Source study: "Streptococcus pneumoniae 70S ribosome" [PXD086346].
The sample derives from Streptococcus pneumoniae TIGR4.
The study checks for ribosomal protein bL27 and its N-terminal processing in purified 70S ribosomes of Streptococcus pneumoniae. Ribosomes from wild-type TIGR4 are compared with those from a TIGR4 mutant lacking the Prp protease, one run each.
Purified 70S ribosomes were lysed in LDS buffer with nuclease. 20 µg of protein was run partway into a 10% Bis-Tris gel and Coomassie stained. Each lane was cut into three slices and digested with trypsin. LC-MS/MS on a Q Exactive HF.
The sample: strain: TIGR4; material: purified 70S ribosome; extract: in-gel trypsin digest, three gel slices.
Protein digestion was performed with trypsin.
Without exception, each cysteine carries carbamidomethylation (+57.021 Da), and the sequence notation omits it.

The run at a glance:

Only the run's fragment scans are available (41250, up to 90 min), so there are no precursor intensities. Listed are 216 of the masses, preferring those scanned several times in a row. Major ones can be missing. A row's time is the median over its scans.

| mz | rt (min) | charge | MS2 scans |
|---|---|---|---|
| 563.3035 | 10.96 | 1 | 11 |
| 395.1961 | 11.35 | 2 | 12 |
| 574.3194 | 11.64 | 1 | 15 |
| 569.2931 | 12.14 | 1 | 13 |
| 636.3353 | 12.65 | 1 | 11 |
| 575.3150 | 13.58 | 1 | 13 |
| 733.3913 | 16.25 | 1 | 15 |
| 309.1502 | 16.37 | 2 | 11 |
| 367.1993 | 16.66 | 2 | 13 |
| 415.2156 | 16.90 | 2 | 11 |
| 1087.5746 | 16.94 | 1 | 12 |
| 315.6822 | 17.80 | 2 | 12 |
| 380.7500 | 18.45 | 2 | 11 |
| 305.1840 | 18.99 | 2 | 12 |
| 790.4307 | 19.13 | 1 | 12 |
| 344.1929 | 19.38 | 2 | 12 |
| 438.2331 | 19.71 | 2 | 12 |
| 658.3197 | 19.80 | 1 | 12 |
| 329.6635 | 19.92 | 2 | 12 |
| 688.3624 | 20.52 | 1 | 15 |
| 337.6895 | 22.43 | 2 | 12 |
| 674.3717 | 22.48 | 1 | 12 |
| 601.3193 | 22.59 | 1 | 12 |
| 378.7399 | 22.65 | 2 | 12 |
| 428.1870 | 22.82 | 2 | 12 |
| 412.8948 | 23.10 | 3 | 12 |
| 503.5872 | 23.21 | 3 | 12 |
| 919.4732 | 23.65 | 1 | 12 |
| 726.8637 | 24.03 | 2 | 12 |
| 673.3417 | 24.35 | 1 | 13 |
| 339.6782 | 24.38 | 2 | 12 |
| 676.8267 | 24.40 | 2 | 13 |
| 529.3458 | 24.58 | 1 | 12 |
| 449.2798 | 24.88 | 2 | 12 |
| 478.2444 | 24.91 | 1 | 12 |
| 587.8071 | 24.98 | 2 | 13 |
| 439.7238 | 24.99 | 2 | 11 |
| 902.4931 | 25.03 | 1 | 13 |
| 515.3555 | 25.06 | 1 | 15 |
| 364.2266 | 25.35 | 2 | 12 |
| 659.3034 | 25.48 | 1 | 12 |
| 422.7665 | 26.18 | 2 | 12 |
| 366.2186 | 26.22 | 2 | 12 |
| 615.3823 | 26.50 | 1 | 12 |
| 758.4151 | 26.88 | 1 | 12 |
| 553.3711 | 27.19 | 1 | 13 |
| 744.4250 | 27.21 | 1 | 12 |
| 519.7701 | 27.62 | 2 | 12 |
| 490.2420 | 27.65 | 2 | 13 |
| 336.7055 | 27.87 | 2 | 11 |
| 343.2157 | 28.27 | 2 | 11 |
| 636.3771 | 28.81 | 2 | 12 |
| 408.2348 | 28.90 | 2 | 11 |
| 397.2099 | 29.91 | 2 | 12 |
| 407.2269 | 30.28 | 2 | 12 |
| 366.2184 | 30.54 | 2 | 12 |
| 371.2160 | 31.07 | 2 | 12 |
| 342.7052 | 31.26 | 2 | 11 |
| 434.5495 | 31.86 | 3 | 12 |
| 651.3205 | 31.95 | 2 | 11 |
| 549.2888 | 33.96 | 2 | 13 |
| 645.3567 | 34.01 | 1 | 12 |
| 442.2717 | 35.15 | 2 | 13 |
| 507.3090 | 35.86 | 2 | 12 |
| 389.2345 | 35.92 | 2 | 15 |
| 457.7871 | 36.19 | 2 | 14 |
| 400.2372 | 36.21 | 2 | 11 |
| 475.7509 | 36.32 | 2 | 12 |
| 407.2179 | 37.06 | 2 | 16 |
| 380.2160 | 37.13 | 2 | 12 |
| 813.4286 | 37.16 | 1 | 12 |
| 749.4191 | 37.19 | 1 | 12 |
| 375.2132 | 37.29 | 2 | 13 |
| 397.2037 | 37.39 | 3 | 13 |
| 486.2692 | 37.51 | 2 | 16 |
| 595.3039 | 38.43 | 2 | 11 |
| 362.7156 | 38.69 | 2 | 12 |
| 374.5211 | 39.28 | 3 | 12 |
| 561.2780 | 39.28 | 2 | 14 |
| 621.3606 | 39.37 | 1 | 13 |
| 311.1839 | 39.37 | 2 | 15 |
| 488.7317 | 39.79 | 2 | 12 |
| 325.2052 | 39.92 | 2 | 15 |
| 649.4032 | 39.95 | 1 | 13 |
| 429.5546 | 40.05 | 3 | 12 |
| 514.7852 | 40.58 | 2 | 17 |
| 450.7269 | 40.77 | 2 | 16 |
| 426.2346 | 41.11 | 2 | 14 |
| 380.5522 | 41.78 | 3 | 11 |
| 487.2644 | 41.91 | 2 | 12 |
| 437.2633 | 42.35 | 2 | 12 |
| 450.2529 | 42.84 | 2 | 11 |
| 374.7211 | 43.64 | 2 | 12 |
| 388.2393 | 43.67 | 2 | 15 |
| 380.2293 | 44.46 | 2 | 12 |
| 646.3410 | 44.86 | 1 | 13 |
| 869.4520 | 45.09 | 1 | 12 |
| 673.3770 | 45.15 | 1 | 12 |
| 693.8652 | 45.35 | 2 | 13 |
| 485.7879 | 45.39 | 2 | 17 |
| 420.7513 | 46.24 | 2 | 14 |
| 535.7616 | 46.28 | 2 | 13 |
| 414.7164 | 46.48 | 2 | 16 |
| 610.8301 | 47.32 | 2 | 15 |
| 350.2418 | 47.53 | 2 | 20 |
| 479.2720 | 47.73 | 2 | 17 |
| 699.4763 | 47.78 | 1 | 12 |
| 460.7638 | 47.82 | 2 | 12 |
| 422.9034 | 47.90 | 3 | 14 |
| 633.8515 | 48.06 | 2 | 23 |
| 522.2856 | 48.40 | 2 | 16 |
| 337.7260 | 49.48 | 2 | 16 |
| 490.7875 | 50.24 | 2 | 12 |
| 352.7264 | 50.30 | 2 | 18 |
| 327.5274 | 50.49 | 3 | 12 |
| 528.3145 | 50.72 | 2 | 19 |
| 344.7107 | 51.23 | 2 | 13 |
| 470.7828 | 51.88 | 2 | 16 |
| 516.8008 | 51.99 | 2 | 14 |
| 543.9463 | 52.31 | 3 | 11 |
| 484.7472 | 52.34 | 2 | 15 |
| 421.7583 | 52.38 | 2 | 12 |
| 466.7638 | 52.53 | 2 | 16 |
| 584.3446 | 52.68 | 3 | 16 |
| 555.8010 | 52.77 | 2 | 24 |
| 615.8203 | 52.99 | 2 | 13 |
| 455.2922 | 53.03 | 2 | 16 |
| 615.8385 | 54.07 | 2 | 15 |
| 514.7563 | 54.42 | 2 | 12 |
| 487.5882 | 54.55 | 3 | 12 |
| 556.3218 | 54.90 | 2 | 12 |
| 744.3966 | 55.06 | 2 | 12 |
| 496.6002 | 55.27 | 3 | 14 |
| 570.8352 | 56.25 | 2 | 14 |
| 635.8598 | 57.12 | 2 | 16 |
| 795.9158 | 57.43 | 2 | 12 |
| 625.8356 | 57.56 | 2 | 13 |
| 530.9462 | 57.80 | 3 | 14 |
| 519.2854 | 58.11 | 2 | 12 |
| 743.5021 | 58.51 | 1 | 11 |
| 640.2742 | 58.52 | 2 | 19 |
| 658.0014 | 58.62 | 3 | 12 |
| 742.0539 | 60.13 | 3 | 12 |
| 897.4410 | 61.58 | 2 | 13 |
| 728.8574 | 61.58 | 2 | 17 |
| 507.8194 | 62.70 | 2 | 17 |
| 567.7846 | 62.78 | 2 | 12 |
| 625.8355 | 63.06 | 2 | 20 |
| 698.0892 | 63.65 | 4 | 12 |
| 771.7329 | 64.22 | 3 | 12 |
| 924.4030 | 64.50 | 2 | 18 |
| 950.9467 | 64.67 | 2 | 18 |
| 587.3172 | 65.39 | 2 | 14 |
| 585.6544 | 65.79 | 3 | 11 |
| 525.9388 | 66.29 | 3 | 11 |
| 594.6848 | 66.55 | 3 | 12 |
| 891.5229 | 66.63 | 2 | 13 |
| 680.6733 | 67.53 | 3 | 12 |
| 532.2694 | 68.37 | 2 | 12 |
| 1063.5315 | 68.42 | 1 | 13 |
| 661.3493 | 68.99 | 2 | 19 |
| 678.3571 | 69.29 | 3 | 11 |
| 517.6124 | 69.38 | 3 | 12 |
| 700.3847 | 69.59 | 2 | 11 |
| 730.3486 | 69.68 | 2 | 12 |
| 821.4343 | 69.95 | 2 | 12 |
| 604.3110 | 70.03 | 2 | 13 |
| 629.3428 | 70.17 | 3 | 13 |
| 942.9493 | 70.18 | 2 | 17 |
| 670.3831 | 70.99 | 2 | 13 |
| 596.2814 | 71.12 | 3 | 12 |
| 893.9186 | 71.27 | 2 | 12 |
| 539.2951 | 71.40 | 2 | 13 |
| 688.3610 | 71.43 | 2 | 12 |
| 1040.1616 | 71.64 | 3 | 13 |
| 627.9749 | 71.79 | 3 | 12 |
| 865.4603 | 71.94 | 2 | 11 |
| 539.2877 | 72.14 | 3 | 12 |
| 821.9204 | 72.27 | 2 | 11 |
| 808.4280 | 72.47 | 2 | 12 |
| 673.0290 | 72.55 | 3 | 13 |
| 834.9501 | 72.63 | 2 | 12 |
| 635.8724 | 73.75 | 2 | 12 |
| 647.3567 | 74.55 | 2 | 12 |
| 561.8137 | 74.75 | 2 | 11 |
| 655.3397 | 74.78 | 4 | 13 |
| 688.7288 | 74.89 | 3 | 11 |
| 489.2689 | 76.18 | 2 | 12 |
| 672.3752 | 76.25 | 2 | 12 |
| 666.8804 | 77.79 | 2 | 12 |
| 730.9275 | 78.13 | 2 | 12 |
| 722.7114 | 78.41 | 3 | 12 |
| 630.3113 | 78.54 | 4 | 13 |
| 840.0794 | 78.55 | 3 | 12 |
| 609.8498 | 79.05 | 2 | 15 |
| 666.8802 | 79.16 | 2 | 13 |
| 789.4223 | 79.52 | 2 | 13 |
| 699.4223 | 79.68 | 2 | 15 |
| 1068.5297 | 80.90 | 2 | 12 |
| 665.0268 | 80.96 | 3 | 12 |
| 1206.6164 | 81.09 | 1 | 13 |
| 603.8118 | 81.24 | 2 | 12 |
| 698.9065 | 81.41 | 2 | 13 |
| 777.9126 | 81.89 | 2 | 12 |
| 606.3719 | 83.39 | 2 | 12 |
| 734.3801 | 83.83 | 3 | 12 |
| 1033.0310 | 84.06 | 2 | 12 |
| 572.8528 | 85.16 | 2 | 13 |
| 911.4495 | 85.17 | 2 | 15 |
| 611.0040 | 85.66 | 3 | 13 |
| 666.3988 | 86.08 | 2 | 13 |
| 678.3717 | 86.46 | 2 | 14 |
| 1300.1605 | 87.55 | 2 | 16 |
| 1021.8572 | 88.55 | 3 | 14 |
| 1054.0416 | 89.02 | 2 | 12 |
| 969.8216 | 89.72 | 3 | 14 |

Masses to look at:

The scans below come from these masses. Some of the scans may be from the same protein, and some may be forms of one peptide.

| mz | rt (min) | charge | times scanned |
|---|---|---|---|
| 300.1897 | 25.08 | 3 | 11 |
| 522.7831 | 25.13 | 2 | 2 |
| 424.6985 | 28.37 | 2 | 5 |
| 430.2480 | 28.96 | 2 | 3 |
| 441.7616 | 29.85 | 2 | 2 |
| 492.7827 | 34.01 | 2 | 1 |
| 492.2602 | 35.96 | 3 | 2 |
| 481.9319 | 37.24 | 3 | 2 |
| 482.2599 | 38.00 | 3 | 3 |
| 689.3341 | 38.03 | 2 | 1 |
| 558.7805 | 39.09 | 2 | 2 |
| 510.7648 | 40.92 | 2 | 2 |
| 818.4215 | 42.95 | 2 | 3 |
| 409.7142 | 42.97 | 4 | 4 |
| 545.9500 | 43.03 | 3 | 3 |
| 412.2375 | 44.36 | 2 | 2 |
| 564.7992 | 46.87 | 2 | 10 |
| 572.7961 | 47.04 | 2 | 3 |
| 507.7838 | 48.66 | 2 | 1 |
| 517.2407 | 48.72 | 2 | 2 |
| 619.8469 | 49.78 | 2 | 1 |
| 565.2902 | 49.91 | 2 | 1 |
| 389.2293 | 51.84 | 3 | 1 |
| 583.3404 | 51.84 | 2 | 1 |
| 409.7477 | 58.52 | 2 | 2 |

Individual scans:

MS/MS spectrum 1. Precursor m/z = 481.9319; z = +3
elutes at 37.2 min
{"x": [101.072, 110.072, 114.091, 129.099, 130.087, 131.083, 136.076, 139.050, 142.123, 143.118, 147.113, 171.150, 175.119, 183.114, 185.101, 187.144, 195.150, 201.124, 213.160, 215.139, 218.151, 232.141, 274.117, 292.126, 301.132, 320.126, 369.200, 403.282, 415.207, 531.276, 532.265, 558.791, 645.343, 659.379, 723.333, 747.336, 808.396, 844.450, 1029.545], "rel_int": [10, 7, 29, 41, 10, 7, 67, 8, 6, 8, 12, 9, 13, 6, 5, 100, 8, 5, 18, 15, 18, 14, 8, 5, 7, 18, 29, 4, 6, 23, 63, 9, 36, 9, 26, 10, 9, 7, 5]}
Suggested sequence: TLLSANGQKPSEAK
How sure: 0.99
Explained peaks: a2 (187.14), y5 (531.28), y2 (218.15), b2 (215.14), y1 (147.11), y1-17 (130.09), imm. Q (101.07), y11^2 (558.79), y6 (659.38), y8 (844.45), y10 (1029.55), y2-17 (201.12)

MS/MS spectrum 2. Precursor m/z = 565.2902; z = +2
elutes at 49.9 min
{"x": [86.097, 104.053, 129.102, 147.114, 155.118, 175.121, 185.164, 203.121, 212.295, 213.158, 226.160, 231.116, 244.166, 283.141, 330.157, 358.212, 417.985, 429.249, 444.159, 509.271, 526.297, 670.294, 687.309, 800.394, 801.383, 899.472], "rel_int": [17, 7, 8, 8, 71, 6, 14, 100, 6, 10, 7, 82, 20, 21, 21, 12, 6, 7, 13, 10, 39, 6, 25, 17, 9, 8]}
Suggested sequence: VMVICPAN[+0.9840]PK
How sure: 0.45
Explained peaks: a2 (203.12), b2 (231.12), y6 (687.31), y2 (244.17), imm. L/I (86.10), y7 (800.39), int(VI-28) (185.16), int(CPAN[+0.9840]) (444.16), int(VI) (213.16), y8 (899.47), y1-18 (129.10), y1 (147.11), imm. M (104.05), y6-17 (670.29)

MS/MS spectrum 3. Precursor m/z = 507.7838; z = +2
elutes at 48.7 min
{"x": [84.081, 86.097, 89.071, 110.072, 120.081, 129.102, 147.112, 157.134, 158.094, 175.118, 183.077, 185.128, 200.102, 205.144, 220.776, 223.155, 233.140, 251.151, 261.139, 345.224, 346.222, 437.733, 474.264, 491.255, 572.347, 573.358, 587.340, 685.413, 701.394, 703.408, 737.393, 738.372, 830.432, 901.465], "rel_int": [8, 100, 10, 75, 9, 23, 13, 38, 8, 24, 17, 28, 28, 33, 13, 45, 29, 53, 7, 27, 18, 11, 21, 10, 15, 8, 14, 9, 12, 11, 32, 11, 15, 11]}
Suggested sequence: LAENIEGIR
How sure: 0.99
Explained peaks: imm. L/I (86.10), a2 (157.13), b2 (185.13), y3 (345.22), y1 (175.12), y4 (474.26), y7 (830.43), y5 (587.34), y6 (701.39), y8 (901.47), y1-17 (158.09)

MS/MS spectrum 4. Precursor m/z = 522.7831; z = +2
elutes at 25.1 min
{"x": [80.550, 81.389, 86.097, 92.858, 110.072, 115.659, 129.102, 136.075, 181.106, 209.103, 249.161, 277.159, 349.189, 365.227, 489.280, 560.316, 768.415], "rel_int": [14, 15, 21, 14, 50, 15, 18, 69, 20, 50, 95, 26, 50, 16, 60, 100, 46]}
Suggested sequence: YIAHAGVASR
How sure: 0.90
Explained peaks: y6 (560.32), a2 (249.16), imm. Y (136.08), y5 (489.28), imm. H (110.07), int(AH) (209.10), y7^2 (349.19), y8 (768.42), b2 (277.16), imm. L/I (86.10)

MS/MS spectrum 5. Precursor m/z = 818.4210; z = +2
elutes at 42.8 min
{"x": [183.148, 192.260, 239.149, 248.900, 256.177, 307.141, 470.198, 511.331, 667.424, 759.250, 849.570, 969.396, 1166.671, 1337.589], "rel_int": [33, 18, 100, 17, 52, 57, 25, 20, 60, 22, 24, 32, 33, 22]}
Suggested sequence: VRPSVKPICEYCK
How sure: 0.90
Explained peaks: b2-17 (239.15), b6 (667.42), y2 (307.14), b2 (256.18), y3 (470.20)

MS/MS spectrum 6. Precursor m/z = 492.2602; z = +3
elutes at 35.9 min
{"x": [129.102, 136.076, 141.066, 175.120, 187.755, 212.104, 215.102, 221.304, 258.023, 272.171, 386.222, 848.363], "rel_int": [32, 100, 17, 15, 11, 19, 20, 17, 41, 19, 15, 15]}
Suggested sequence: KQIEKEFADNPR
How sure: 0.90
Explained peaks: y2 (272.17), y1 (175.12), y3 (386.22)

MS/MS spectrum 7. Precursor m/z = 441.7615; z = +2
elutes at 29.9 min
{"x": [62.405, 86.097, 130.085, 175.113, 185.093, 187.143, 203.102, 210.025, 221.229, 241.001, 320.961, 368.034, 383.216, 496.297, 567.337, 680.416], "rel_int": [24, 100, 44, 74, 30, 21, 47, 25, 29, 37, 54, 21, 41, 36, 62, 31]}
Suggested sequence: TTIAIAHR
How sure: 0.99
Explained peaks: imm. L/I (86.10), y5 (567.34), b2 (203.10), y3 (383.22), y4 (496.30), y6 (680.42), b2-18 (185.09)

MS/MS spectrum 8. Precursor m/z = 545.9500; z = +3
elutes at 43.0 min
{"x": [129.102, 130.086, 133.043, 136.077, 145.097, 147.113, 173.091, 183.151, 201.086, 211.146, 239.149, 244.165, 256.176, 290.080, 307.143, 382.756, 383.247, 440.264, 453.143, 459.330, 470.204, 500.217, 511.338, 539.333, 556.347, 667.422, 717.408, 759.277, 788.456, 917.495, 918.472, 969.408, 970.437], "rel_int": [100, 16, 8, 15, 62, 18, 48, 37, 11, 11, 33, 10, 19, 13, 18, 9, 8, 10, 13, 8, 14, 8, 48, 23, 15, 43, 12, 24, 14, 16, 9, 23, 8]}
Same neutral mass as scan 5, at another charge and at about the same time. Shared peaks include that scan's b2, b6, y2 and y3.
Suggested sequence: VRPSVKPICEYCK
How sure: 0.99
Explained peaks: y1-18 (129.10), b6 (667.42), b2-17 (239.15), y5 (759.28), y7 (969.41), b5 (539.33), b2 (256.18), y1 (147.11), y2 (307.14), y1-17 (130.09), imm. Y (136.08), y3 (470.20), int(CEY) (453.14), b4 (440.26), int(PICE) (500.22), imm. C(cam) (133.04)

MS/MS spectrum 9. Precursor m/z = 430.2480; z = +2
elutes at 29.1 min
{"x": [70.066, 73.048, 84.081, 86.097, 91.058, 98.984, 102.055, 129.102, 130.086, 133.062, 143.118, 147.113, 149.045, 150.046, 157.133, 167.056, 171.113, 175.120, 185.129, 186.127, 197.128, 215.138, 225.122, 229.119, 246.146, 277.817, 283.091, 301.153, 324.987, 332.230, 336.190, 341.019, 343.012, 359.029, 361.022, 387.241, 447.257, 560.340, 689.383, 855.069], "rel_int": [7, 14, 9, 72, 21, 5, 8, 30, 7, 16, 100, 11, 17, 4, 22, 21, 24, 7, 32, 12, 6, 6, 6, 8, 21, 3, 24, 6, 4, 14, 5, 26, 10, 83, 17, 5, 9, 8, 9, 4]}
Suggested sequence: GLEIDGKK
How sure: 0.99
Explained peaks: a2 (143.12), imm. L/I (86.10), y1-18 (129.10), b2 (171.11), y3 (332.23), y1 (147.11), imm. K-17 (84.08), y4 (447.26), y6 (689.38), y5 (560.34), imm. E (102.06), y1-17 (130.09), int(DGK) (301.15), y6-18^2 (336.19)

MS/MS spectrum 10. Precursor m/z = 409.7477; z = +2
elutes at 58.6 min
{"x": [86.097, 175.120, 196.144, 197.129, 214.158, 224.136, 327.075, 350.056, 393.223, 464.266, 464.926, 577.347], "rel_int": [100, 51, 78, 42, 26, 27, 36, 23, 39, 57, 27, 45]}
Suggested sequence: QLLAFAR
How sure: 0.99
Explained peaks: imm. L/I (86.10), y4 (464.27), y1 (175.12), y5 (577.35), y3 (393.22), b2-18 (224.14), a2 (214.16)

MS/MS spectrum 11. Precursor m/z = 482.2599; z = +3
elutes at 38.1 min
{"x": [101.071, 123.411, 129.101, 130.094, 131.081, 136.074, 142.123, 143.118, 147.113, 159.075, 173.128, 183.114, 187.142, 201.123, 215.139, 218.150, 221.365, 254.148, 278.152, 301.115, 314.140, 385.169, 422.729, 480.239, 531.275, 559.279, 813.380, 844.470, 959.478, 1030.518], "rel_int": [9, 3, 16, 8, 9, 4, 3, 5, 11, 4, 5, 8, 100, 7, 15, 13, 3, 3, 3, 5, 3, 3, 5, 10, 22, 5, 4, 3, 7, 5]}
Against scan 1, the neutral mass is about 0.98 Da heavier. The peaks in common include that scan's b2, y1, y2 and y5. Shifted by that mass, divided by the ion's charge: scan 1's y10 to 1030.52, y11^2 to 559.28.
Suggested sequence: TLLSAN[+0.9840]GQKPSEAK
How sure: 0.99
Explained peaks: a2 (187.14), y5 (531.28), y1-18 (129.10), b2 (215.14), y2 (218.15), y1 (147.11), y9^2 (480.24), imm. Q (101.07), int(SA-28) (131.08), y2-17 (201.12), y9 (959.48), y8^2 (422.73), y10 (1030.52), int(N[+0.9840]GQ) (301.12), y11^2 (559.28), int(SA) (159.08), int(PSEA) (385.17)

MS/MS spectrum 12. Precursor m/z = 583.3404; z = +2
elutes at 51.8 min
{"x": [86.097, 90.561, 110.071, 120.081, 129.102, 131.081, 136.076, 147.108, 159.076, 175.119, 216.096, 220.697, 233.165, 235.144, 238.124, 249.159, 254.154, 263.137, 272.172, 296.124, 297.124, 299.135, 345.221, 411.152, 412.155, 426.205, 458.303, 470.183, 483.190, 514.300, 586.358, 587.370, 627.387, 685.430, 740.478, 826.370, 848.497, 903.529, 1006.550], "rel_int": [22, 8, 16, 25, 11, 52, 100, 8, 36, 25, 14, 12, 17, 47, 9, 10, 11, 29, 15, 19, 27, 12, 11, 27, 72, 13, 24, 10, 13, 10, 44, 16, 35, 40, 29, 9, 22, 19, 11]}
Suggested sequence: VYYLLNKPR
How sure: 0.99
Explained peaks: imm. Y (136.08), a2 (235.14), y5 (627.39), b2 (263.14), y6 (740.48), y1 (175.12), imm. L/I (86.10), y7 (903.53), y2 (272.17), b3 (426.21), y4 (514.30)

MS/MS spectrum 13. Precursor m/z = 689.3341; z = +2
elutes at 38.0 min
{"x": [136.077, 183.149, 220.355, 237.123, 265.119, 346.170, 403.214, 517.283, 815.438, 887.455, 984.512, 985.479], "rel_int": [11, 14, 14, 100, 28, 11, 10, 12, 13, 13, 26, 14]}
Suggested sequence: TYEPLQENGQAK
How sure: 0.90
Explained peaks: a2 (237.12), b2 (265.12), y9 (984.51), y8 (887.46), y5 (517.28), imm. Y (136.08)

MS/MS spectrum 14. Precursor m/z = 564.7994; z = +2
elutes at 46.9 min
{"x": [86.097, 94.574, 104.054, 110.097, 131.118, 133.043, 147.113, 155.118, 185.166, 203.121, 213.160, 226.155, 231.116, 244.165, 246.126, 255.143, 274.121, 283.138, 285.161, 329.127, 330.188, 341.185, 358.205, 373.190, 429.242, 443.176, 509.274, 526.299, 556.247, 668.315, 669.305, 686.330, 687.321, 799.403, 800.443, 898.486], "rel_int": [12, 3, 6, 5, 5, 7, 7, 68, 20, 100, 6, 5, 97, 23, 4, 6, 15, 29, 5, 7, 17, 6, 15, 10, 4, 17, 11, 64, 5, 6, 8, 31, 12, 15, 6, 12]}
Suggested sequence: VMVICPANPK
How sure: 0.99
Explained peaks: a2 (203.12), b2 (231.12), y5 (526.30), y6 (686.33), int(PAN) (283.14), y2 (244.17), int(VI-28) (185.17), b3 (330.19), int(IC) (274.12), y3 (358.21), y7 (799.40), imm. L/I (86.10), y8 (898.49), y5-17 (509.27), int(VIC) (373.19), y6-17 (669.31), y1 (147.11), imm. C(cam) (133.04), int(CPA) (329.13), int(VI) (213.16), y5-17^2 (255.14), y3-17 (341.19), imm. M (104.05), y2-18 (226.16), int(IC-28) (246.13), y4 (429.24)

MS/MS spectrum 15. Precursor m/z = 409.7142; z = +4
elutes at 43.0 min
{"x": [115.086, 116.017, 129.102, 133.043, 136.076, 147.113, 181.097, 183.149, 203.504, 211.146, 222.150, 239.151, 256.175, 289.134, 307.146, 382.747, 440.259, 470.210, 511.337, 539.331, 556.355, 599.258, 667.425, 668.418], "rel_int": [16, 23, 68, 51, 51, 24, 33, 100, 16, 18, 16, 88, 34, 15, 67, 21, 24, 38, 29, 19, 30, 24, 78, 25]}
The same neutral mass as scan 5, at another charge and at about the same time. The peaks in common include that scan's b2, b6, y2 and y3.
Suggested sequence: VRPSVKPICEYCK
How sure: 0.99
Explained peaks: int(PI-28) (183.15), b2-17 (239.15), b6 (667.43), y1-18 (129.10), y2 (307.15), imm. C(cam) (133.04), imm. Y (136.08), y3 (470.21), b2 (256.18), a5 (511.34), b4 (440.26), y4 (599.26), y1 (147.11), b7^2 (382.75), b5 (539.33), int(PI) (211.15), y2-18 (289.13)

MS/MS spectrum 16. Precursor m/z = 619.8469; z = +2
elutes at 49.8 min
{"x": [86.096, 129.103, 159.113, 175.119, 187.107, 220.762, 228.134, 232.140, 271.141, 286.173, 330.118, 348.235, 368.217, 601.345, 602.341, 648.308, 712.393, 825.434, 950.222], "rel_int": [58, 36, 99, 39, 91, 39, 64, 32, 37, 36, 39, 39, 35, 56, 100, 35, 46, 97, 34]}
Suggested sequence: SVVQLTIHEGR
How sure: 0.90
Explained peaks: a2 (159.11), b2 (187.11), imm. L/I (86.10), y1 (175.12), b3 (286.17), y2 (232.14)

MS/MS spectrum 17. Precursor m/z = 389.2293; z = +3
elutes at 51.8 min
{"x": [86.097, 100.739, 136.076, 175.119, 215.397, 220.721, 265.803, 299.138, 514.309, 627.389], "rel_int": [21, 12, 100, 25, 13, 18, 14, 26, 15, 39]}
Same neutral mass as scan 12, in a different charge state and at about the same time. Shared peaks include that scan's y1, y4 and y5.
Suggested sequence: VYYLLNKPR
How sure: 0.90
Explained peaks: imm. Y (136.08), y5 (627.39), y1 (175.12), imm. L/I (86.10), y4 (514.31)

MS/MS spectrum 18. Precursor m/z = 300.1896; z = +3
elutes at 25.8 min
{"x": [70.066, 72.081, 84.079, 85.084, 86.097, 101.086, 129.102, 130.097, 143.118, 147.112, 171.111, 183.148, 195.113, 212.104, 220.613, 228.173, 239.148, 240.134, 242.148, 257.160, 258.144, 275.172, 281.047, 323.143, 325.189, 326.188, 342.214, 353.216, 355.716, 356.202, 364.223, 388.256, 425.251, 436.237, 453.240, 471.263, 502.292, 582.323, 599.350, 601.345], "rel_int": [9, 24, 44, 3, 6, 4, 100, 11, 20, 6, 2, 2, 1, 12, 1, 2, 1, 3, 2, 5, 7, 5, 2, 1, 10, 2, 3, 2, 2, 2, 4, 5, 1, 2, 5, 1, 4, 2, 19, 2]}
Suggested sequence: unassigned

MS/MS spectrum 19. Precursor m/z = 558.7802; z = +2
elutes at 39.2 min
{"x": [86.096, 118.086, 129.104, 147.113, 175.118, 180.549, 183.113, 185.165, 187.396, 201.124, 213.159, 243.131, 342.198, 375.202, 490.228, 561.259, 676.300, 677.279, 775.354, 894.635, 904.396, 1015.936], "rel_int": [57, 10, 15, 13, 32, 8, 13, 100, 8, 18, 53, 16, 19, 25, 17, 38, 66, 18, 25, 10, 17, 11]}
Suggested sequence: VELVDADNNK
How sure: 0.65
Next best: VLEVDADNNK (0.35)
The peaks leave doubt about the order of one residue pair.
Explained peaks for the leading candidate: int(LV-28) (185.17), y6 (676.30), imm. L/I (86.10), int(LV) (213.16), y5 (561.26), y3 (375.20), y7 (775.35), b3 (342.20), a2 (201.12), y4 (490.23), y1-18 (129.10), y1 (147.11)

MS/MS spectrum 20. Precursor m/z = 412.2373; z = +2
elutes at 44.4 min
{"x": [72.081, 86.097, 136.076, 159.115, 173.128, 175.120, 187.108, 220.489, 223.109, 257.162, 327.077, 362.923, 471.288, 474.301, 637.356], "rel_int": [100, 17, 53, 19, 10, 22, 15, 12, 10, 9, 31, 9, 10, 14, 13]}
Suggested sequence: VSYSIVR
How sure: 0.95
Explained peaks: imm. V (72.08), imm. Y (136.08), y1 (175.12), a2 (159.12), imm. L/I (86.10), b2 (187.11), y4 (474.30), y5 (637.36), y2-17 (257.16)

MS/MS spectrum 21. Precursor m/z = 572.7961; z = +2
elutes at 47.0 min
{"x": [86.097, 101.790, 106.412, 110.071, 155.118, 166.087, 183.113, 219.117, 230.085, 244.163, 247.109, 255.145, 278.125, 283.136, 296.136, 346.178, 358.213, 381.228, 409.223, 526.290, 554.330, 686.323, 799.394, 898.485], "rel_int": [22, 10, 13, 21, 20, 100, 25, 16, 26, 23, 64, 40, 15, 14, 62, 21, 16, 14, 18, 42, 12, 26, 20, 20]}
Compared with scan 14, the neutral mass is about 15.99 Da heavier. The peaks in common include that scan's y2, y3, y5, y6, y7 and y8. Moved by the same mass: that scan's b2 to 247.11, b3 to 346.18.
Suggested sequence: VM[+15.9949]VICPANPK
How sure: 0.99
Explained peaks: b2 (247.11), y5 (526.29), y6 (686.32), b2-64 (183.11), y2 (244.16), imm. L/I (86.10), b3 (346.18), y8 (898.49), y7 (799.39), a2 (219.12), y3 (358.21), int(PAN) (283.14)

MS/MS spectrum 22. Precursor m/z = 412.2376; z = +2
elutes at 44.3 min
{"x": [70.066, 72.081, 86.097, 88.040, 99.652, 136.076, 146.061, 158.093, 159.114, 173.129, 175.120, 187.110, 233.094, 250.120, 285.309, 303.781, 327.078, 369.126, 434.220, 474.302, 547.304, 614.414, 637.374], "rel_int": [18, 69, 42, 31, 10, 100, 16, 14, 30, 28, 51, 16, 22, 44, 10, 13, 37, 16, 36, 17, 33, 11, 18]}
The same precursor as scan 20 and at about the same time. Shared peaks include scan 20's b2, y1 and y4.
Suggested sequence: VSYSIVR
How sure: 0.85
Explained peaks: imm. Y (136.08), imm. V (72.08), y1 (175.12), imm. L/I (86.10), a2 (159.11), y5 (637.37), y4 (474.30), b2 (187.11), y1-17 (158.09)

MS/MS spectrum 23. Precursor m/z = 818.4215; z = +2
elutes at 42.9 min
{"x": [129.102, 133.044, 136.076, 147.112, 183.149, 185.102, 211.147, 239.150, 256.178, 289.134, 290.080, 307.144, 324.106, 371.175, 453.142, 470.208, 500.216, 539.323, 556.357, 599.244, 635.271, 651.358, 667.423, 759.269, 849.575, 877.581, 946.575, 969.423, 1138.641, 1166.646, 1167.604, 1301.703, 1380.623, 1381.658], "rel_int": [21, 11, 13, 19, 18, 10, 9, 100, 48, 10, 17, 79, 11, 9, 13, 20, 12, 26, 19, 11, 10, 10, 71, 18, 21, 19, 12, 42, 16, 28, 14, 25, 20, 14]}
The same neutral mass as scan 8, at another charge and at about the same time. Shared peaks include scan 8's b2, b5, b6, y1, y2, y3, y5 and y7.
Suggested sequence: VRPSVKPICEYCK
How sure: 0.99
Explained peaks: b2-17 (239.15), y2 (307.14), b6 (667.42), b2 (256.18), y7 (969.42), b10 (1166.65), b5 (539.32), y1-18 (129.10), y3 (470.21), y1 (147.11), y5 (759.27), int(CE) (290.08), a10 (1138.64), imm. Y (136.08), int(CEY) (453.14), int(PICE) (500.22), y4 (599.24), imm. C(cam) (133.04), y2-18 (289.13), int(PIC) (371.18)

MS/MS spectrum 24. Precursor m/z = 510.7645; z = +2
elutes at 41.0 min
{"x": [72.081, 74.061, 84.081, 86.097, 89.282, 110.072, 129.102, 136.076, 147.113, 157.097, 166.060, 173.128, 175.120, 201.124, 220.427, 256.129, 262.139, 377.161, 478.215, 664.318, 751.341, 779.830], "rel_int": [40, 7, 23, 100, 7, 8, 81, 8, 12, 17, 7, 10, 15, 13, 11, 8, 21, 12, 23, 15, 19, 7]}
Suggested sequence: GVISSVTDDK
How sure: 0.99
Explained peaks: imm. L/I (86.10), a2 (129.10), imm. V (72.08), imm. K-17 (84.08), y4 (478.22), y2 (262.14), y7 (751.34), b2 (157.10), y6 (664.32), int(IS) (201.12), y3 (377.16), y1 (147.11), int(IS-28) (173.13), imm. T (74.06)

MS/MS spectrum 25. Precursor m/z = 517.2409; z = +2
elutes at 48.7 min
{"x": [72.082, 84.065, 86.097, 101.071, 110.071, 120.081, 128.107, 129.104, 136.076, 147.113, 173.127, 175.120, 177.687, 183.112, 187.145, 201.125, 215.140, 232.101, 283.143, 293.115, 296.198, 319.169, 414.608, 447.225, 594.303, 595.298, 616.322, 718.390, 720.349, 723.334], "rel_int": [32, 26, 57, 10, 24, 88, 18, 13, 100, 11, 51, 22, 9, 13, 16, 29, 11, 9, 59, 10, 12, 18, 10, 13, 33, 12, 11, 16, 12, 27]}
Suggested sequence: FYEFQSGR
How sure: 0.99
Explained peaks: imm. Y (136.08), imm. F (120.08), a2 (283.14), y5 (594.30), y6 (723.33), y1 (175.12), y3 (319.17), y4 (447.23), imm. Q (101.07)

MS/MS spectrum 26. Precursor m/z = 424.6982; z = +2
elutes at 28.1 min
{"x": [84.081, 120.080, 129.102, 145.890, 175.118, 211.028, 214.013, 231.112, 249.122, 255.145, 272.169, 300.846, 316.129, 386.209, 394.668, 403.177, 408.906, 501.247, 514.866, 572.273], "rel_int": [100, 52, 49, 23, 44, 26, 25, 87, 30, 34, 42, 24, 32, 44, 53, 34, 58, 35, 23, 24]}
Suggested sequence: EFADNPR
How sure: 0.99
Explained peaks: imm. F (120.08), y3 (386.21), y1 (175.12), y2 (272.17), y4 (501.25), y2-17 (255.15), a2 (249.12), y5 (572.27)

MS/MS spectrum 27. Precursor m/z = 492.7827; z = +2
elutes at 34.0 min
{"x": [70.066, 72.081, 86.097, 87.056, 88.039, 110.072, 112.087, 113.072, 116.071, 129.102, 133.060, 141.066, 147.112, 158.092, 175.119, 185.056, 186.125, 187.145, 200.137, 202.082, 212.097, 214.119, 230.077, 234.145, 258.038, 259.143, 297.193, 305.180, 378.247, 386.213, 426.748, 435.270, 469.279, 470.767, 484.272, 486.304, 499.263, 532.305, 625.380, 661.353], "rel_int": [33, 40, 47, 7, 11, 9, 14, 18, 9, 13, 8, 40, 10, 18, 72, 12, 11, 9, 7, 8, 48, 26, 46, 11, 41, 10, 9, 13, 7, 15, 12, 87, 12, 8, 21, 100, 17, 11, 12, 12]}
Suggested sequence: DNLRPLTR
How sure: 0.95
Explained peaks: y4 (486.30), y7^2 (435.27), y1 (175.12), imm. L/I (86.10), b2 (230.08), imm. P (70.07), parent-17^2 (484.27), y1-17 (158.09), b4 (499.26), imm. R-17 (112.09), y4-17 (469.28), y5-17 (625.38), a1 (88.04), y2-17 (259.14), a2 (202.08), imm. N (87.06), y6^2 (378.25)

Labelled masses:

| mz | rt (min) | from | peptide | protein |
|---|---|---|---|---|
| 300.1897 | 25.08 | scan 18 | unknown | - |
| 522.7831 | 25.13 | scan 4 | YIAHAGVASR | rluB |
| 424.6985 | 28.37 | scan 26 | EFADNPR | SP_1882 |
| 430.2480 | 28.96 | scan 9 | GLEIDGKK | rluB |
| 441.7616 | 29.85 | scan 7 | TTIAIAHR | exp8 |
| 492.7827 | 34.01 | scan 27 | DNLRPLTR | rluB |
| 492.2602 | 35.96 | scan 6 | KQIEKEFADNPR | SP_1882 |
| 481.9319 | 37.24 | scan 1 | TLLSANGQKPSEAK | SP_1882 |
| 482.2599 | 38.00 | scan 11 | TLLSAN[+0.9840]GQKPSEAK | SP_1882 |
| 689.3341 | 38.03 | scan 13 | TYEPLQENGQAK | exp8 |
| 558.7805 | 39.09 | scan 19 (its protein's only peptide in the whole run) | VELVDADNNK (uncertain) | SP_0368 (or a close relative), if the peptide is right (rests on one peptide) |
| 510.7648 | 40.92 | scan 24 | GVISSVTDDK | rluB |
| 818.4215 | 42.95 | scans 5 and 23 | VRPSVKPICEYCK | rpmJ |
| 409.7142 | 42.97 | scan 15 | VRPSVKPICEYCK | rpmJ |
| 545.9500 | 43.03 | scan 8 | VRPSVKPICEYCK | rpmJ |
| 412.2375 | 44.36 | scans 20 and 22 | VSYSIVR | exp8 |
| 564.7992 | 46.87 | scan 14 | VMVICPANPK | rpmJ |
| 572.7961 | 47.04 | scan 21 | VM[+15.9949]VICPANPK | rpmJ |
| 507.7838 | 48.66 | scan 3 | LAENIEGIR | exp8 |
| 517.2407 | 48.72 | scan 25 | FYEFQSGR | exp8 |
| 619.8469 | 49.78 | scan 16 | SVVQLTIHEGR | rluB |
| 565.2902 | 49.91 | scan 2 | VMVICPAN[+0.9840]PK (only a guess) | rpmJ, if the peptide is right |
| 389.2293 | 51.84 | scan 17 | VYYLLNKPR | rluB |
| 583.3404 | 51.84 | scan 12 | VYYLLNKPR | rluB |
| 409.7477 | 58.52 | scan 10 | QLLAFAR | exp8 |

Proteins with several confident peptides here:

- Scans 1, 6, 11 and 26: 3 peptides of UPF0154 protein SP_1882 (SP_1882, P67293). These scans cover residues 27-38 and 46-59 of its 82 residues.
- Scans 3, 7, 10, 13, 20, 22 and 25: 6 peptides of Putative ABC transporter ATP-binding protein exp8 (exp8, P35598). These scans cover residues 89-95, 204-212, 324-335, 390-397, 483-489 and 527-534 of its 583 residues.
- Scans 4, 9, 12, 16, 17, 24 and 27: 6 peptides of Pseudouridine synthase (rluB, A0A0H2URG9). These scans cover residues 6-15, 60-78, 142-157 and 175-185 of its 240 residues.
- Scans 5, 8, 14, 15, 21 and 23: 2 peptides of Large ribosomal subunit protein bL36 (rpmJ, P0A495). These scans cover residues 3-15 and 23-32 of its 38 residues. Scan 2 may belong here too.